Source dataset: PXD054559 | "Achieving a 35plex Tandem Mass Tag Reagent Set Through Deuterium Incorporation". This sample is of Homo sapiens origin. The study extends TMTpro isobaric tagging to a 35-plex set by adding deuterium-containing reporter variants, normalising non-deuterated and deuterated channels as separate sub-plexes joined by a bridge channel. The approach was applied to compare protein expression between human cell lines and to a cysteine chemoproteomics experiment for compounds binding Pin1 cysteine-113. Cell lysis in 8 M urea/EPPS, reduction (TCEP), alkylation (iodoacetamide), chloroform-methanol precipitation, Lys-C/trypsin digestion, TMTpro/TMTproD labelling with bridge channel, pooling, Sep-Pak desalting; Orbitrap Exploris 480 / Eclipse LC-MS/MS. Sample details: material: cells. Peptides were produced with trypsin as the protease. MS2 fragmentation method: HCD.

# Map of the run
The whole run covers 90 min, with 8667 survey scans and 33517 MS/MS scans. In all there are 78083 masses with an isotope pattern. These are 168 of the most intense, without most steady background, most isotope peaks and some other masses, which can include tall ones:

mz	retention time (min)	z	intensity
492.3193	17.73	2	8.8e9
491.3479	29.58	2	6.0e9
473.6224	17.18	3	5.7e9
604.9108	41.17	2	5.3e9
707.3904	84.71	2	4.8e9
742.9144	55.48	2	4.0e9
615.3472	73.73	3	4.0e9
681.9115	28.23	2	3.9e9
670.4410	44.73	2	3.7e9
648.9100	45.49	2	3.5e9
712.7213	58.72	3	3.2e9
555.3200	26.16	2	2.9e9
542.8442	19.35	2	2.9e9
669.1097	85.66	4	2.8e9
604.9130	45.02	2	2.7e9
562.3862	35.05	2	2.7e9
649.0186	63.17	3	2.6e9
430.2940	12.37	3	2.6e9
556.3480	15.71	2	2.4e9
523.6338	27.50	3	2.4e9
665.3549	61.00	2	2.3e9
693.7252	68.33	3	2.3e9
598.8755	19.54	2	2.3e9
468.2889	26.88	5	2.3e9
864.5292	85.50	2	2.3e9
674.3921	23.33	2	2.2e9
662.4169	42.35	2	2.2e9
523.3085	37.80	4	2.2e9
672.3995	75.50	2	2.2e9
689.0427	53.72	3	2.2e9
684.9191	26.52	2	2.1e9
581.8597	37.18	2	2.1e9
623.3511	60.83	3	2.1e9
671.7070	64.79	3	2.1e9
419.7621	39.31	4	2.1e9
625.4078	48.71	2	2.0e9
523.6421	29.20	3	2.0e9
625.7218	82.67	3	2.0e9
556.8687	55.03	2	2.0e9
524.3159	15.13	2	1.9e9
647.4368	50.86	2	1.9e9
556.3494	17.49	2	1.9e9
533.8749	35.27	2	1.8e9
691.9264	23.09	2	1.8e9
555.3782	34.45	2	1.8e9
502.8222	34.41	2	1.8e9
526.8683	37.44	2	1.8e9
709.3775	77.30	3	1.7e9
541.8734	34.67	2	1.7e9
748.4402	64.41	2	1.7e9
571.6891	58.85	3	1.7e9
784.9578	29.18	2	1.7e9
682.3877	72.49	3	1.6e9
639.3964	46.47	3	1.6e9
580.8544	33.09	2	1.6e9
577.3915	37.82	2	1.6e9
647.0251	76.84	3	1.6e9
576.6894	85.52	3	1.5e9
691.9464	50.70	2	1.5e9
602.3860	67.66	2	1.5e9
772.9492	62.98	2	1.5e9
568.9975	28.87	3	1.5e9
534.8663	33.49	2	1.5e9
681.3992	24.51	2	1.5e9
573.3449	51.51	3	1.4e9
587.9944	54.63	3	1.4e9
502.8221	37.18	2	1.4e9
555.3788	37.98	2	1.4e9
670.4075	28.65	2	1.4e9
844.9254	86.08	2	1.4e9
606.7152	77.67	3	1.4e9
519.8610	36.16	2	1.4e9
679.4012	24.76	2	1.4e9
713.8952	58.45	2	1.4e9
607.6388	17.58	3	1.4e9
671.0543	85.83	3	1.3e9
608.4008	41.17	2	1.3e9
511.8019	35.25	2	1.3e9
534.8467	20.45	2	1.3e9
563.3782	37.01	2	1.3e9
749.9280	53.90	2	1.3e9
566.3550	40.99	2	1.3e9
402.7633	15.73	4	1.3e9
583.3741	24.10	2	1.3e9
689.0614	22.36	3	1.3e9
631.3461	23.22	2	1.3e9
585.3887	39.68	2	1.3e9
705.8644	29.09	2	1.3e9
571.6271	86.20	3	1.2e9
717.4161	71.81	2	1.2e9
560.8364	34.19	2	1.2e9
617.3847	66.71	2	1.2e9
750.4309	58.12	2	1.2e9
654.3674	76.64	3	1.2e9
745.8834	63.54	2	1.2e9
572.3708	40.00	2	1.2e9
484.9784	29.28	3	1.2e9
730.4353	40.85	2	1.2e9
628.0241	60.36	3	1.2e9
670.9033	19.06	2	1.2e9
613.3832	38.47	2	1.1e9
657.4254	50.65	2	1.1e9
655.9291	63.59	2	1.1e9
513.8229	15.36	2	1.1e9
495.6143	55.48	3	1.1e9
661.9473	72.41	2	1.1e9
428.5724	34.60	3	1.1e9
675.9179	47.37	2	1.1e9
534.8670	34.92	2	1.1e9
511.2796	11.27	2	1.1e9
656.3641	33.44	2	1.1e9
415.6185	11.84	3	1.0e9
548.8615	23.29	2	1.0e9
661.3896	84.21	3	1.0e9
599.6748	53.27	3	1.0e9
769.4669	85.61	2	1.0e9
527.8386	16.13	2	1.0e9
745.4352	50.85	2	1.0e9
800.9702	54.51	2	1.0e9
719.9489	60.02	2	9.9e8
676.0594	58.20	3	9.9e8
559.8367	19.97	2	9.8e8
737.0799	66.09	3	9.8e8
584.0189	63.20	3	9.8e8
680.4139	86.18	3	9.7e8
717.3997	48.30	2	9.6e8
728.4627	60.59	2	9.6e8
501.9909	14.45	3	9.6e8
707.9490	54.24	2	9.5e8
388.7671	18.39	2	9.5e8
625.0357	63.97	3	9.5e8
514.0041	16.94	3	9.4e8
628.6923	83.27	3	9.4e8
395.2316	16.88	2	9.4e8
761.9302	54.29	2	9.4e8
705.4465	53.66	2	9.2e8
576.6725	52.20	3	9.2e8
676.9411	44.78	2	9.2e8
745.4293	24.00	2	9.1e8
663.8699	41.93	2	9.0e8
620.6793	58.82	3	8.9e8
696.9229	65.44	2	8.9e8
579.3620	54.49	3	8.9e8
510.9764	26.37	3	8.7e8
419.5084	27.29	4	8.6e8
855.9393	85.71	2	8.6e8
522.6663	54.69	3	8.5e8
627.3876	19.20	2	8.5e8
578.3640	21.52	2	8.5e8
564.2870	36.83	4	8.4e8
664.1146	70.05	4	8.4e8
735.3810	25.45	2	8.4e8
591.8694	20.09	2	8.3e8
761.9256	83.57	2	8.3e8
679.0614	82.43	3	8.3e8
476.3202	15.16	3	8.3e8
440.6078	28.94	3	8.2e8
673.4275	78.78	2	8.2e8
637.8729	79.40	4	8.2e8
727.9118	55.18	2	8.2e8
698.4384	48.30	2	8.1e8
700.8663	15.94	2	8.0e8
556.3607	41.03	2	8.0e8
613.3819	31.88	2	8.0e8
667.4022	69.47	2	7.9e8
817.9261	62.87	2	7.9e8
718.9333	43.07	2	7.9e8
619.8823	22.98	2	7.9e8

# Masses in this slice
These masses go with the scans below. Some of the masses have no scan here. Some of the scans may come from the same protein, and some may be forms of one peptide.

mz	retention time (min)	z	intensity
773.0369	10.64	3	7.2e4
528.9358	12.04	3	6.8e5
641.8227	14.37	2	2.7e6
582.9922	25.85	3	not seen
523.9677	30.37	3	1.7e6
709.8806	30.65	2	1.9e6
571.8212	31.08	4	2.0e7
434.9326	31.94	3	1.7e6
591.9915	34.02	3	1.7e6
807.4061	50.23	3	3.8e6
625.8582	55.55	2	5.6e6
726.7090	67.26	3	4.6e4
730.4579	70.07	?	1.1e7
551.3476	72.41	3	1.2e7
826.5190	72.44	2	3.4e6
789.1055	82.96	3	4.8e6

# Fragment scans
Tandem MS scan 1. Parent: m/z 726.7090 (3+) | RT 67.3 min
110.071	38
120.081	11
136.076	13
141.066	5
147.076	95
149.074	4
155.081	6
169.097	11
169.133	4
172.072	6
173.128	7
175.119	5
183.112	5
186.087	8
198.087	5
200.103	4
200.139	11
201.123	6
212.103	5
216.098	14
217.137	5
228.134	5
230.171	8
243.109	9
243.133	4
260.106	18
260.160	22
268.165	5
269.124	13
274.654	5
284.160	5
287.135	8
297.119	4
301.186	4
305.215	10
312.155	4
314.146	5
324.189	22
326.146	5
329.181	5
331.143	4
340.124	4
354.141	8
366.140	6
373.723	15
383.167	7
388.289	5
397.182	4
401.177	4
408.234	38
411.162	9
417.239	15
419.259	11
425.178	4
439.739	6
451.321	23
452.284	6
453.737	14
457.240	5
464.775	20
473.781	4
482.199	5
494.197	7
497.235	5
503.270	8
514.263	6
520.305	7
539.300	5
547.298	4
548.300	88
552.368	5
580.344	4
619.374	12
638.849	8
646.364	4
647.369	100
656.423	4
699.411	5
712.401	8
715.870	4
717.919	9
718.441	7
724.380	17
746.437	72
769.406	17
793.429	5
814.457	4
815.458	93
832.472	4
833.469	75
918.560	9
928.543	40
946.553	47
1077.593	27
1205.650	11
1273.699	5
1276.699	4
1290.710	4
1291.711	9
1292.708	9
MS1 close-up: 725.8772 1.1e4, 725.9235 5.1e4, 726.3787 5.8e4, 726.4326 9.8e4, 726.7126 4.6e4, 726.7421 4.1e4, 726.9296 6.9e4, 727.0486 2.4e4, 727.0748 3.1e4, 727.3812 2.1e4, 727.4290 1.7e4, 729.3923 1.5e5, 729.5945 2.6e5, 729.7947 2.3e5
Fragment assignments:
147.076 → y1
172.072 → NG internal
173.128 → SL-CO internal
183.112 → SL-H2O internal
186.087 → AN internal
198.087 → TN-H2O internal
200.103 → QA internal
200.139 → NL-CO internal
201.123 → SL internal
216.098 → TN internal
228.134 → NL internal
243.109 → ANG internal
243.133 → y2-NH3
260.106 → MQ internal
260.160 → y2
269.124 → ATN-H2O internal
287.135 → ATN internal
305.215 → whole tag
314.146 → QAN internal
329.181 → TNL internal
331.143 → MQA internal
419.259 → b1
457.240 → y4-H2O
520.305 → a2
548.300 → b2
619.374 → a3
647.369 → b3
718.441 → a4
746.437 → b4
815.458 → b5-H2O
833.469 → b5
918.560 → a6
928.543 → b6-H2O
946.553 → b6
1077.593 → b7
1205.650 → b8
1276.699 → b9
First choice: (tmtpro)-NEVVSLMQANGAGGATNLQ
Estimated confidence: 0.99
Source protein: Cyclin-dependent kinase 4 inhibitor C (CDKN2C, P42773)

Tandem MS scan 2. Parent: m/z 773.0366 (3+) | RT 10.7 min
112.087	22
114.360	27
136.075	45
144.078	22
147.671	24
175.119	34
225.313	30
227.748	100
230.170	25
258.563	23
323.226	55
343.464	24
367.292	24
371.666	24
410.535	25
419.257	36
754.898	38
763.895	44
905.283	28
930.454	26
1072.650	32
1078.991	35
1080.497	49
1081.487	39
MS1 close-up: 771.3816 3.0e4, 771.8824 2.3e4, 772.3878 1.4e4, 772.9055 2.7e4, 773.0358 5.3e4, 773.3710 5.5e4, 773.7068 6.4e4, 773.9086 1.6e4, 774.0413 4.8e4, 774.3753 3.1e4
Fragment assignments: no ion series assigned
First choice: unknown

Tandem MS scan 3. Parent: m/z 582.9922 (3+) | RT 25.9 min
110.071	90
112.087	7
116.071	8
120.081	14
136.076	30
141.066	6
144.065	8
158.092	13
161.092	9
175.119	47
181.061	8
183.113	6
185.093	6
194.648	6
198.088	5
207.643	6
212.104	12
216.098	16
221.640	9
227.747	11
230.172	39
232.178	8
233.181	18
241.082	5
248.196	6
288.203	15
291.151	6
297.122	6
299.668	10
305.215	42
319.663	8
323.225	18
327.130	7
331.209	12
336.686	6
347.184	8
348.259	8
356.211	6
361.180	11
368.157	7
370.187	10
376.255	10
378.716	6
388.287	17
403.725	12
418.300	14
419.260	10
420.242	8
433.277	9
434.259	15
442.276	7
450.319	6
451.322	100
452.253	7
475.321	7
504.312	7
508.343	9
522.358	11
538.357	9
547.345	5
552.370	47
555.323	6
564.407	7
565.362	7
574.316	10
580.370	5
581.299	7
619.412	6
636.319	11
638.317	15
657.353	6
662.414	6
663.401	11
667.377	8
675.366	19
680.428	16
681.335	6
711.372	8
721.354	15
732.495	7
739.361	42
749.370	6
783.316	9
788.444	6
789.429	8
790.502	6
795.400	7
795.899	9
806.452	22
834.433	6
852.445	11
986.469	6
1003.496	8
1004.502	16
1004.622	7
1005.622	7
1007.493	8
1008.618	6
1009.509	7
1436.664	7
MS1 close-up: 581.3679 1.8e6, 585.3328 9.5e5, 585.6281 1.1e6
Fragment assignments:
305.215 → whole tag
451.322 → y1
452.253 → b1
552.370 → y2
555.323 → y7^2+
574.316 → b3-CH4SO
581.299 → b2
638.317 → b3
662.414 → y3-H2O
663.401 → y3-NH3
675.366 → b4-CH4SO
680.428 → y3
711.372 → a4
721.354 → b4-H2O
739.361 → b4
834.433 → b5-H2O
852.445 → b5
1008.618 → y6
First choice: (tmtpro)-M(ox)EGTISQQTK(tmtpro)
Estimated confidence: 0.99
Source protein: Citron Rho-interacting kinase (CIT, O14578)

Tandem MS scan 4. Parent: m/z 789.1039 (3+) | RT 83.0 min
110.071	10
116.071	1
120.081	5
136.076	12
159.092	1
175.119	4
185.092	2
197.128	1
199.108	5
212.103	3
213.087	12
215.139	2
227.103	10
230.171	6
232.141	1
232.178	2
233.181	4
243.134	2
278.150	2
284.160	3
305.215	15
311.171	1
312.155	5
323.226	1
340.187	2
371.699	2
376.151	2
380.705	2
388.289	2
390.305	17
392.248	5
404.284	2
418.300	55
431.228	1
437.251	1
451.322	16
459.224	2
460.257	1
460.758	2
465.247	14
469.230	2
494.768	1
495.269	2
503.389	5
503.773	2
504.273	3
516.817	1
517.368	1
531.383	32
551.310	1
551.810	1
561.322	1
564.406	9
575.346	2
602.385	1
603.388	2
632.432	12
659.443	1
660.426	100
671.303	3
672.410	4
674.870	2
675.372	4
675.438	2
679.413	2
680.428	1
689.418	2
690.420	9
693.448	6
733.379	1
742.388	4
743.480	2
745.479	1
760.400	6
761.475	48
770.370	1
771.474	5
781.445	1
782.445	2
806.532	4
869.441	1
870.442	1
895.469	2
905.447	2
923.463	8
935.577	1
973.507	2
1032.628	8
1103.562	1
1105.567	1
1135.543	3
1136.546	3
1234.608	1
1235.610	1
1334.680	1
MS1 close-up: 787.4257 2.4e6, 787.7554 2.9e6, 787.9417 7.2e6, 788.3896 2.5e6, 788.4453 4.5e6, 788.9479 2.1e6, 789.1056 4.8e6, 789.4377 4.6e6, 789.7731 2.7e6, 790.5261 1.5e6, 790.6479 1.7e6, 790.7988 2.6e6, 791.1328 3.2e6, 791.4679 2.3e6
Fragment assignments:
136.076 → imm Y
305.215 → whole tag
437.251 → a1
451.322 → y1
465.247 → b1
516.817 → y6^2+
564.406 → y2
675.438 → y3-H2O
693.448 → y3
742.388 → b4-H2O
760.400 → b4
806.532 → y4
895.469 → a5
905.447 → b5-H2O
923.463 → b5
935.577 → y5
1032.628 → y6
1135.543 → b7
1136.546 → b7 isotope
1234.608 → b8
1235.610 → b8 isotope
First choice: (tmtpro)-C(cam)PPTYPDVVPEIELK(tmtpro)
Estimated confidence: 0.99
Source protein: eIF-2-alpha kinase GCN2 (EIF2AK4, Q9P2K8)

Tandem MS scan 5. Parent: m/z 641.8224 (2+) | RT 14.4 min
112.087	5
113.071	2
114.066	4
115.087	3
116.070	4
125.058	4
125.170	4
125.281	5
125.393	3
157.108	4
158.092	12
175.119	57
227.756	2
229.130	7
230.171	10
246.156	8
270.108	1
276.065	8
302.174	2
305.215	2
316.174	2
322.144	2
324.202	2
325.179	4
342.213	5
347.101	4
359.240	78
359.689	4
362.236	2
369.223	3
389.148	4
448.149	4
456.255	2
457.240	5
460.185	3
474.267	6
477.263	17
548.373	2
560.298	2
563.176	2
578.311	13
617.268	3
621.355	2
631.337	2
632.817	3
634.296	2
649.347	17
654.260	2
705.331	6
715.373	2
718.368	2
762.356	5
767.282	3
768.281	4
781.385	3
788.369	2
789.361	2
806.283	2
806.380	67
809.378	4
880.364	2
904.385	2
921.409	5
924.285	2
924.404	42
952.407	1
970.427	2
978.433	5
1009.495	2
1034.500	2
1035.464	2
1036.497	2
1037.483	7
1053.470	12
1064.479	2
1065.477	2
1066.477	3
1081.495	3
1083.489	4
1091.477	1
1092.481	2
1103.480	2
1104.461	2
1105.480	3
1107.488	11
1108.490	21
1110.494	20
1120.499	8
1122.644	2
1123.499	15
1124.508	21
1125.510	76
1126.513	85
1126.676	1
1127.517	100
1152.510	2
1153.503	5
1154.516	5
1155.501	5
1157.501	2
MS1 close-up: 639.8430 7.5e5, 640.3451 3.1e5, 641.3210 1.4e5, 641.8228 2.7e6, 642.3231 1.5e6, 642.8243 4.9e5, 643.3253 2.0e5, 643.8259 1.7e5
Fragment assignments:
112.087 → imm R-NH3
157.108 → y1-H2O
158.092 → y1-NH3
175.119 → y1
229.130 → y2-NH3
246.156 → y2
276.065 → C(cam)D internal
305.215 → whole tag
342.213 → y3-NH3
347.101 → AC(cam)D internal
359.240 → y3
362.236 → b1
389.148 → C(cam)DL internal
448.149 → DTAC(cam) internal
456.255 → y4-H2O
457.240 → y4-NH3
460.185 → AC(cam)DL internal
474.267 → y4
477.263 → b2
560.298 → b3-H2O
578.311 → b3
617.268 → y5-NH3
621.355 → a4
631.337 → b4-H2O
632.817 → precursor-H2O^2+
634.296 → y5
649.347 → b4
705.331 → y6
781.385 → a5
788.369 → y7-H2O
789.361 → y7-NH3
806.380 → y7
809.378 → b5
904.385 → y8-NH3
921.409 → y8
924.404 → b6
1009.495 → a7
1037.483 → b7
First choice: (tmtpro)-GDTAC(cam)DLAR
Estimated confidence: 0.99
Source protein: Cyclin-dependent kinase 4 inhibitor C (CDKN2C, P42773)

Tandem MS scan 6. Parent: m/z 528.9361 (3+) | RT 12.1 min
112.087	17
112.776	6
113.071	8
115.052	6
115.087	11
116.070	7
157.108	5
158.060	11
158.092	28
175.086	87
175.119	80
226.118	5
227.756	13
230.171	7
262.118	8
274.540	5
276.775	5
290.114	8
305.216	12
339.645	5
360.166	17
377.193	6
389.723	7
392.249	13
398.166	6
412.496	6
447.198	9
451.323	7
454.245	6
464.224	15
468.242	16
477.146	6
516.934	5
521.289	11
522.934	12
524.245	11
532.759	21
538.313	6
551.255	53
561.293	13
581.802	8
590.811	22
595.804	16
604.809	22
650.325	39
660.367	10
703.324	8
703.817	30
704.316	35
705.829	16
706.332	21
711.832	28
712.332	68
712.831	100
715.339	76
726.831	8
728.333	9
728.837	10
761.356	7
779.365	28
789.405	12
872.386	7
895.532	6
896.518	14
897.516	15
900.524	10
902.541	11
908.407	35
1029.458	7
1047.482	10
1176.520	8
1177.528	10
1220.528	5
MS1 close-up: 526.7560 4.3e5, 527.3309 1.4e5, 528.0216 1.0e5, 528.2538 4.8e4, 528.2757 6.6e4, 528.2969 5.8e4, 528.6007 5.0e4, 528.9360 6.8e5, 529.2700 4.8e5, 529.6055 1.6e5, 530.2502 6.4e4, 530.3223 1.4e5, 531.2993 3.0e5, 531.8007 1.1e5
Fragment assignments: no ion series assigned
First choice: no confident match

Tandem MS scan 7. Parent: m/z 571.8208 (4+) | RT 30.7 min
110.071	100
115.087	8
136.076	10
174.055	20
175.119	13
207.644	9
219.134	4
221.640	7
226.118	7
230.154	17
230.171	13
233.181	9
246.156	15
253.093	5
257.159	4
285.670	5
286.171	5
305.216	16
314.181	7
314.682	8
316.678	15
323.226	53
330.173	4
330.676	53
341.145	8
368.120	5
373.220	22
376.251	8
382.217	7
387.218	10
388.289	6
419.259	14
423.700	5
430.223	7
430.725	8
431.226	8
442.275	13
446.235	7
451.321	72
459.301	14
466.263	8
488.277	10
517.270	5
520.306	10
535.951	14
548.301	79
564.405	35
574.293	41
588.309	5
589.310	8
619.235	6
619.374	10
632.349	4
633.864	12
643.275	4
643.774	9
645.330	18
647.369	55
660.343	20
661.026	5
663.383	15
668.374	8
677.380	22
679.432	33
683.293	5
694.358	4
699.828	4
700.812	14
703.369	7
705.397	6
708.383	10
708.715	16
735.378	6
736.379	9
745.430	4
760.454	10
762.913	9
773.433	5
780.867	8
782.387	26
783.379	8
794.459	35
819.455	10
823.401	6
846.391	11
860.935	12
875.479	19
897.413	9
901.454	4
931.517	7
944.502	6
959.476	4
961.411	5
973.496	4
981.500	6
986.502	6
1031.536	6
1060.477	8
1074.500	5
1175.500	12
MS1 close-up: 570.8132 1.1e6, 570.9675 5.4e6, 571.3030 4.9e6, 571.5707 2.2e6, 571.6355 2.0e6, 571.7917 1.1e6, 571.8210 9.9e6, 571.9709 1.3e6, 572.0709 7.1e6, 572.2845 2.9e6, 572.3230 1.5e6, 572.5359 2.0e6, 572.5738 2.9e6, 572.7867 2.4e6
Fragment assignments: no ion series assigned
First choice: unknown

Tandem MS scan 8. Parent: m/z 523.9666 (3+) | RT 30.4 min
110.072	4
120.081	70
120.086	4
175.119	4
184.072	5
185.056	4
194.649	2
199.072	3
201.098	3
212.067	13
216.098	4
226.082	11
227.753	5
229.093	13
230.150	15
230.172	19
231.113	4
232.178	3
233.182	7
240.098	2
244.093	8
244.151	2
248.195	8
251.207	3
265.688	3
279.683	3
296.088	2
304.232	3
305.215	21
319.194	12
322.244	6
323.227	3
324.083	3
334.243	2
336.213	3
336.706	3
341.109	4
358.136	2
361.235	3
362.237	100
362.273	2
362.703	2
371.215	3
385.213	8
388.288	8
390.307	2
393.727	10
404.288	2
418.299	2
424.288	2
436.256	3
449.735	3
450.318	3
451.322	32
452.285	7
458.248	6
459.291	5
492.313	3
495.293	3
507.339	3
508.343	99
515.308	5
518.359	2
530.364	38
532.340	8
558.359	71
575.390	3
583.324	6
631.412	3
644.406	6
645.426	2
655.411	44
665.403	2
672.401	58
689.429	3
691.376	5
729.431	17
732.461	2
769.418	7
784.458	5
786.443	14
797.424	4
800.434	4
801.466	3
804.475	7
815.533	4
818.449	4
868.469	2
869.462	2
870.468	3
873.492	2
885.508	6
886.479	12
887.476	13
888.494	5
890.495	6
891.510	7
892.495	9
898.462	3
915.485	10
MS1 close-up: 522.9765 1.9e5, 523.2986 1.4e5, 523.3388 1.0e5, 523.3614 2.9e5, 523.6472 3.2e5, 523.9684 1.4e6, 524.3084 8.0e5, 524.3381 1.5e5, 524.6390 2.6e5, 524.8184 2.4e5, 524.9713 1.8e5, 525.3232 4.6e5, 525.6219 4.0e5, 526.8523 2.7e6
Fragment assignments:
120.081 → imm F
201.098 → NN-CO internal
216.098 → NE-CO internal
226.082 → NE-H2O internal
229.093 → NN internal
244.093 → NE internal
305.215 → whole tag
334.243 → a1
358.136 → NNE internal
362.237 → b1
451.322 → y1
459.291 → b2
508.343 → y2
530.364 → a3
558.359 → b3
644.406 → a4
655.411 → y3
672.401 → b4
769.418 → b5-NH3
784.458 → y4
786.443 → b5
898.462 → b6-NH3
915.485 → b6
First choice: (tmtpro)-GPVNNEFGK(tmtpro)
Estimated confidence: 0.99
Source protein: Zinc finger protein 184 (ZNF184, Q99676)

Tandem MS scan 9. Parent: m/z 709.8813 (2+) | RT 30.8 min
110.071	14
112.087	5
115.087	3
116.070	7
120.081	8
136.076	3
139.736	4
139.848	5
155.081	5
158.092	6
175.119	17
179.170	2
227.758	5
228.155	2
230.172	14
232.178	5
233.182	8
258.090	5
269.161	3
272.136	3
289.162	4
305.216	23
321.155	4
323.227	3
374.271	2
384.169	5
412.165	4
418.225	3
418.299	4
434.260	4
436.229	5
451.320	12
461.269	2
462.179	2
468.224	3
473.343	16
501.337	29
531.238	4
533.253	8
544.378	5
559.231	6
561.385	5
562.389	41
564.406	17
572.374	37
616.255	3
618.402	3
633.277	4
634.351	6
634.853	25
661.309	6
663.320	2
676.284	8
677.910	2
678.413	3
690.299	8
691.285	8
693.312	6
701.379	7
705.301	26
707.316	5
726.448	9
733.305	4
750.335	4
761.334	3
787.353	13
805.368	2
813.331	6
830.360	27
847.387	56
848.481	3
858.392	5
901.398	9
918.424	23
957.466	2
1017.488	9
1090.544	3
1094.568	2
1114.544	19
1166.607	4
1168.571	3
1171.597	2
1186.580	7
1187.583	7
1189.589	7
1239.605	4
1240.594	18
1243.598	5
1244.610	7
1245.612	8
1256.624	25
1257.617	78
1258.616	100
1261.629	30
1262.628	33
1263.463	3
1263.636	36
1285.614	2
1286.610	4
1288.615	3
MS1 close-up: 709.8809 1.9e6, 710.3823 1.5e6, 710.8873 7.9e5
Fragment assignments:
112.087 → imm R-NH3
120.081 → imm F
158.092 → y1-NH3
175.119 → y1
272.136 → y3-NH3
289.162 → y3
305.216 → whole tag
374.271 → a1
412.165 → PGPC(cam) internal
436.229 → y4
462.179 → GPC(cam)F internal
473.343 → a2
501.337 → b2
544.378 → a3
559.231 → PGPC(cam)F internal
572.374 → b3
616.255 → PGPC(cam)FG internal
676.284 → y6-NH3
693.312 → y6
726.448 → b5
733.305 → y7-NH3
750.335 → y7
830.360 → y8-NH3
847.387 → y8
901.398 → y9-NH3
918.424 → y9
1017.488 → y10
First choice: (tmtpro)-PVAPGPC(cam)FGGR
Estimated confidence: 0.99
Source protein: Coiled-coil domain-containing protein 71L (CCDC71L, Q8N9Z2)

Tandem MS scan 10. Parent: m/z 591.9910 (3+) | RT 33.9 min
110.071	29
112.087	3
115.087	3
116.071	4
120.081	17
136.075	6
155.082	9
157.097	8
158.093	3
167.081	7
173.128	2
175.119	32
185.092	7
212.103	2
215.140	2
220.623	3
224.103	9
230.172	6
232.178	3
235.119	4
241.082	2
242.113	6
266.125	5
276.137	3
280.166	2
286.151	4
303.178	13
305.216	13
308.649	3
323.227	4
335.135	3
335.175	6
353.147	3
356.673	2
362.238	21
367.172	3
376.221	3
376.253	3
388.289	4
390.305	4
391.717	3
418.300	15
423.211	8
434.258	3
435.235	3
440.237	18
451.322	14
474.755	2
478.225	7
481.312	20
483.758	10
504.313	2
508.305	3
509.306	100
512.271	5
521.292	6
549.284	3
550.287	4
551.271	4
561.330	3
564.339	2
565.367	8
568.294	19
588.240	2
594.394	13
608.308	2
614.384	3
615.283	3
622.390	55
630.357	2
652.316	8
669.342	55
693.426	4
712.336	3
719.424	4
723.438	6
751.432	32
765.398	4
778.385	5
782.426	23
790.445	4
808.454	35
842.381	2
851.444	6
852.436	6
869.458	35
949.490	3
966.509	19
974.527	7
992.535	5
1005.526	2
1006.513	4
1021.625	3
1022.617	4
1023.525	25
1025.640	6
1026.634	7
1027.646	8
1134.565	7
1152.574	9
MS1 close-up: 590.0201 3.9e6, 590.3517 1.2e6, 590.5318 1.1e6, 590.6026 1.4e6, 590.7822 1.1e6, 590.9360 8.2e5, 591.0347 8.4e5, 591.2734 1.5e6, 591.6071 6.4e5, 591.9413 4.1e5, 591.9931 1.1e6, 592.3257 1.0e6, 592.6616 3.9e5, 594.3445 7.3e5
Fragment assignments:
110.071 → imm H
112.087 → imm R-NH3
120.081 → imm F
155.082 → GP internal
157.097 → PS-CO internal
158.093 → y1-NH3
167.081 → PS-H2O internal
175.119 → y1
185.092 → PS internal
215.140 → LT internal
220.623 → y3^2+
224.103 → GPS-H2O internal
242.113 → GPS internal
266.125 → QH internal
276.137 → y4-NH3^2+
286.151 → y2-NH3
303.178 → y2
305.216 → whole tag
335.175 → y5^2+
362.238 → b1
367.172 → TQH internal
391.717 → y6^2+
423.211 → y3-NH3
435.235 → y7^2+
440.237 → y3
474.755 → y8-H2O^2+
481.312 → a2
483.758 → y8^2+
509.306 → b2
512.271 → y9^2+
550.287 → y4-H2O
551.271 → y4-NH3
568.294 → y4
594.394 → a3
622.390 → b3
652.316 → y5-NH3
669.342 → y5
723.438 → a4
751.432 → b4
765.398 → y6-NH3
782.426 → y6
790.445 → b5-H2O
808.454 → b5
851.444 → y7-H2O
852.436 → y7-NH3
869.458 → y7
949.490 → y8-NH3
966.509 → y8
974.527 → b7-H2O
992.535 → b7
1005.526 → y9-H2O
1006.513 → y9-NH3
1023.525 → y9
1134.565 → y10-H2O
1152.574 → y10
First choice: (tmtpro)-GFIEGPSLTQHQR
Estimated confidence: 0.99
Source protein: Zinc finger protein 184 (ZNF184, Q99676)

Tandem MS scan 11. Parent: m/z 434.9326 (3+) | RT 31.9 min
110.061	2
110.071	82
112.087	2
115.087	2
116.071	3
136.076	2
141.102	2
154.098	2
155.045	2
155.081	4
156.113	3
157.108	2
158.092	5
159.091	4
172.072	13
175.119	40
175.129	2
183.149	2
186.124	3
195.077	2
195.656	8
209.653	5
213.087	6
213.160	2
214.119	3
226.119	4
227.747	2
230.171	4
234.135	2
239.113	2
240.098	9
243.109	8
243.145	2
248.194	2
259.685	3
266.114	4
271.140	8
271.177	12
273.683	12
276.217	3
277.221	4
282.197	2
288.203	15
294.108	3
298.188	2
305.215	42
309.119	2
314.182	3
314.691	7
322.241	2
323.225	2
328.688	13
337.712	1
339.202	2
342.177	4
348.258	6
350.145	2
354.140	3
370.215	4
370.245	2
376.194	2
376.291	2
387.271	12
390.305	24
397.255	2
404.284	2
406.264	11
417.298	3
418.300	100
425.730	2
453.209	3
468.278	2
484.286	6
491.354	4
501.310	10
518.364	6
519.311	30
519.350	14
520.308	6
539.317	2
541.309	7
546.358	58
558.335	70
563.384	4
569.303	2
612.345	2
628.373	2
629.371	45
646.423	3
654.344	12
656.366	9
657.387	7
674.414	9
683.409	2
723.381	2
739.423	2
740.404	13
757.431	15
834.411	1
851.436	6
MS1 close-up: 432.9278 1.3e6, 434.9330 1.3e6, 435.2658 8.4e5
Fragment assignments:
112.087 → imm R-NH3
157.108 → y1-H2O
158.092 → y1-NH3
172.072 → GN internal
175.119 → y1
186.124 → NV-CO internal
213.160 → VL internal
214.119 → NV internal
243.109 → AGN internal
271.140 → GNV internal
271.177 → y2-NH3
288.203 → y2
305.215 → whole tag
342.177 → AGNV internal
370.245 → y3-NH3
387.271 → y3
390.305 → a1
418.300 → b1
484.286 → y4-NH3
501.310 → y4
518.364 → a2
541.309 → y5-NH3
546.358 → b2
558.335 → y5
612.345 → y6-NH3
629.371 → y6
646.423 → a3
657.387 → b3-NH3
674.414 → b3
740.404 → y7-NH3
757.431 → y7
First choice: (tmtpro)-LQQAGNVLR
Estimated confidence: 0.99
Source protein: UPF0449 protein C19orf25 (C19orf25, Q9UFG5)

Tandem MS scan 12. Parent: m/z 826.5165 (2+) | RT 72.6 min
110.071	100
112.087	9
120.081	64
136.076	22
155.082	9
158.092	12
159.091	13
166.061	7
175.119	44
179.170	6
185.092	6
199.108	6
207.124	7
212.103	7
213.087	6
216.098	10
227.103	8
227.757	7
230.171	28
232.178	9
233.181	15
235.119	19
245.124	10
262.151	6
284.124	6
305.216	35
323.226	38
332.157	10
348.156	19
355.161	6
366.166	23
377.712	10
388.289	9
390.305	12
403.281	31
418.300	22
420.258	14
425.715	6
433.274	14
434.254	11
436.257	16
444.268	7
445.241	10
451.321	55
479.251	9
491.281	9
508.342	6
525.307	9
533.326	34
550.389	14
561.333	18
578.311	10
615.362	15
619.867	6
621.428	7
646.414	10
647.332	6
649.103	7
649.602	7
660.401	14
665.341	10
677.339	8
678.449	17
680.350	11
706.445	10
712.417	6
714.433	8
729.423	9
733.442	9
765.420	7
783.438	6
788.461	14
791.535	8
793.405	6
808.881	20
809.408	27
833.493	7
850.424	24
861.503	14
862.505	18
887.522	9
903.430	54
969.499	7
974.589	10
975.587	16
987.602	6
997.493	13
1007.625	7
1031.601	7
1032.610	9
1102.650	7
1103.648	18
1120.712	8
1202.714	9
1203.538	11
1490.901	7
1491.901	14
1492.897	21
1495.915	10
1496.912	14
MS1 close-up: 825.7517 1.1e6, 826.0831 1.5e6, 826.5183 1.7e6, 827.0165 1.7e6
Fragment assignments:
305.216 → whole tag
390.305 → a1
418.300 → b1
451.321 → y1
533.326 → b2
550.389 → y2
621.428 → y3
646.414 → b3
678.449 → y4
733.442 → b4
791.535 → y5
861.503 → b5
974.589 → b6
1031.601 → b7
1032.610 → b7 isotope
1102.650 → b8
First choice: (tmtpro)-LDLSQLGAVK(tmtpro)
Estimated confidence: 0.99
Source protein: Tectonin beta-propeller repeat-containing protein 2 (TECPR2, O15040)

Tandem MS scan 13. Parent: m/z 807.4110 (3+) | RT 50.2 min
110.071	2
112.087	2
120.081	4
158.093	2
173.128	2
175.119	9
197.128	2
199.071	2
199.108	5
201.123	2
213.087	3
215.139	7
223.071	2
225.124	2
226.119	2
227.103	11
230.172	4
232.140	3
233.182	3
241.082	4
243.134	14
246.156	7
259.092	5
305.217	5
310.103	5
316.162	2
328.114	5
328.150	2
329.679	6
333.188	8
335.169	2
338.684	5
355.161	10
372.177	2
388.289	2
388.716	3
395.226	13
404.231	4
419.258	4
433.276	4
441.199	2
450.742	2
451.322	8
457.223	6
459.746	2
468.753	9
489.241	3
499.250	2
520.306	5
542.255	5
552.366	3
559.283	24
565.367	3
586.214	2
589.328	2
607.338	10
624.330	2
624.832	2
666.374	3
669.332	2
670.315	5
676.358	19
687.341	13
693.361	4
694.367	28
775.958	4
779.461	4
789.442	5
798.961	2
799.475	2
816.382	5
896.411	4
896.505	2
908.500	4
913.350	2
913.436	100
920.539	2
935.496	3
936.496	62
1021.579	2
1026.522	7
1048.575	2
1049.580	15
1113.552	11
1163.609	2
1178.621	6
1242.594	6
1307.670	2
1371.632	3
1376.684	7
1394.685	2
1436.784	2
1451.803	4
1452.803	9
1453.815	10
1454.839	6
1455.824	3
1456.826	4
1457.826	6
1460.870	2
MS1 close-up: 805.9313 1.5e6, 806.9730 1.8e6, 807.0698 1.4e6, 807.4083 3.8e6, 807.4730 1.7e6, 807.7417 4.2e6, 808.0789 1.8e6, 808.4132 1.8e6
Fragment assignments:
112.087 → imm R-NH3
158.093 → y1-NH3
173.128 → SL-CO internal
175.119 → y1
199.108 → PE-CO internal
201.123 → SL internal
215.139 → LE-CO internal
225.124 → LE-H2O internal
226.119 → QP internal
227.103 → PE internal
232.140 → y2
241.082 → EE-H2O internal
243.134 → LE internal
259.092 → EE internal
305.217 → whole tag
316.162 → y3-NH3
328.150 → PET internal
333.188 → y3
335.169 → y6-H2O^2+
355.161 → PEQ internal
372.177 → ELE internal
419.258 → b1
457.223 → y8^2+
520.306 → b2
542.255 → y5-NH3
559.283 → y5
589.328 → b3-H2O
607.338 → b3
666.374 → a4
669.332 → y6-H2O
670.315 → y6-NH3
676.358 → b4-H2O
687.341 → y6
694.367 → b4
789.442 → b5-H2O
816.382 → y7
896.411 → y8-NH3
908.500 → a6
913.436 → y8
936.496 → b6
1021.579 → a7
1026.522 → y9
1049.580 → b7
1113.552 → y10
1178.621 → b8
1242.594 → y11
1307.670 → b9
1371.632 → y12
1376.684 → b10-H2O
1394.685 → b10
First choice: (tmtpro)-NTSSLELEESLPEQPETGR
Estimated confidence: 0.99
Source protein: Rab11 family-interacting protein 1 (RAB11FIP1, Q6WKZ4)

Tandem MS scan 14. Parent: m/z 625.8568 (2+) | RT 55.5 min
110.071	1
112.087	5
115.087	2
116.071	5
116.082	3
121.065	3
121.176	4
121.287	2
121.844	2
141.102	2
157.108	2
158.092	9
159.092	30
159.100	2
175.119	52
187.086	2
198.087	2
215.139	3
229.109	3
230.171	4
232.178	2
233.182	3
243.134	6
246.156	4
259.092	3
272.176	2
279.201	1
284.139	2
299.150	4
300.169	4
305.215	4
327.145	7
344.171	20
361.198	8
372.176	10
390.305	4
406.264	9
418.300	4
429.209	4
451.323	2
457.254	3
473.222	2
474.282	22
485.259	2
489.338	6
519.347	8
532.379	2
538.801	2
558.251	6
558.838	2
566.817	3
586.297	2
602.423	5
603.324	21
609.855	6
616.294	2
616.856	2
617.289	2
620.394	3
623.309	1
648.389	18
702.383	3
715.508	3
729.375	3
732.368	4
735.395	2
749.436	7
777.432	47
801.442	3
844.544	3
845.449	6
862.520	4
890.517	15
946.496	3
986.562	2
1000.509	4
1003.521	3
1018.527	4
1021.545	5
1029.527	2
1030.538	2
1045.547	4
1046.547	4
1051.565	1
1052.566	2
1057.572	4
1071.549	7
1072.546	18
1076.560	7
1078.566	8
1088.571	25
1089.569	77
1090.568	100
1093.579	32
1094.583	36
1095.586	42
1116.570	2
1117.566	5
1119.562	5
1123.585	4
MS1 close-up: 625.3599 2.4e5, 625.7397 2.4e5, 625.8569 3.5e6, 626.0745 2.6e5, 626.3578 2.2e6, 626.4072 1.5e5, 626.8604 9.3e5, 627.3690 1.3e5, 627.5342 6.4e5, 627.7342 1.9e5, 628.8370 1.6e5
Fragment assignments:
112.087 → imm R-NH3
157.108 → y1-H2O
158.092 → y1-NH3
159.092 → imm W
175.119 → y1
305.215 → whole tag
344.171 → y2-NH3
361.198 → y2
372.176 → LEE internal
406.264 → b1
457.254 → y3-NH3
474.282 → y3
485.259 → LEEI internal
519.347 → b2
586.297 → y4-NH3
603.324 → y4
616.856 → precursor-H2O^2+
620.394 → a3
648.389 → b3
732.368 → y5
749.436 → a4
777.432 → b4
845.449 → y6
862.520 → a5
890.517 → b5
First choice: (tmtpro)-TLEEIWR
Estimated confidence: 0.99
Source protein: Coiled-coil domain-containing protein 71L (CCDC71L, Q8N9Z2)

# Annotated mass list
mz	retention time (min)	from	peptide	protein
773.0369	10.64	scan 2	unknown	-
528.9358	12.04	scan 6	unknown	-
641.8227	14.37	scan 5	(tmtpro)-GDTAC(cam)DLAR	CDKN2C
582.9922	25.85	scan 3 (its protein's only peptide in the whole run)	(tmtpro)-M(ox)EGTISQQTK(tmtpro)	CIT (rests on one peptide)
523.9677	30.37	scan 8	(tmtpro)-GPVNNEFGK(tmtpro)	ZNF184
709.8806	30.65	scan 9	(tmtpro)-PVAPGPC(cam)FGGR	CCDC71L
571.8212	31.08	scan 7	unknown	-
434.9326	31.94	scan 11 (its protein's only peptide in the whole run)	(tmtpro)-LQQAGNVLR	C19orf25 (rests on one peptide)
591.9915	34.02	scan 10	(tmtpro)-GFIEGPSLTQHQR	ZNF184
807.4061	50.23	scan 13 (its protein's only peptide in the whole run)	(tmtpro)-NTSSLELEESLPEQPETGR	RAB11FIP1 (rests on one peptide)
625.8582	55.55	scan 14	(tmtpro)-TLEEIWR	CCDC71L
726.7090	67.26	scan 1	(tmtpro)-NEVVSLMQANGAGGATNLQ	CDKN2C
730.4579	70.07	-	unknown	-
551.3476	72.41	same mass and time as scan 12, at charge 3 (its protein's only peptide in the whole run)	(tmtpro)-LDLSQLGAVK(tmtpro)	TECPR2 (rests on one peptide)
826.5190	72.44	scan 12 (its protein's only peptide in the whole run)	(tmtpro)-LDLSQLGAVK(tmtpro)	TECPR2 (rests on one peptide)
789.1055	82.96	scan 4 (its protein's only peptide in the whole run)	(tmtpro)-C(cam)PPTYPDVVPEIELK(tmtpro)	EIF2AK4 (rests on one peptide)

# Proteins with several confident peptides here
- Scans 1 and 5: 2 peptides of Cyclin-dependent kinase 4 inhibitor C (CDKN2C, P42773). These scans cover residues 137-145 and 150-168 of its 168 residues.
- Scans 8 and 10: 2 peptides of Zinc finger protein 184 (ZNF184, Q99676). These scans cover residues 177-185 and 286-298 of its 751 residues.
- Scans 9 and 14: 2 peptides of Coiled-coil domain-containing protein 71L (CCDC71L, Q8N9Z2). These scans cover residues 165-182 of its 235 residues.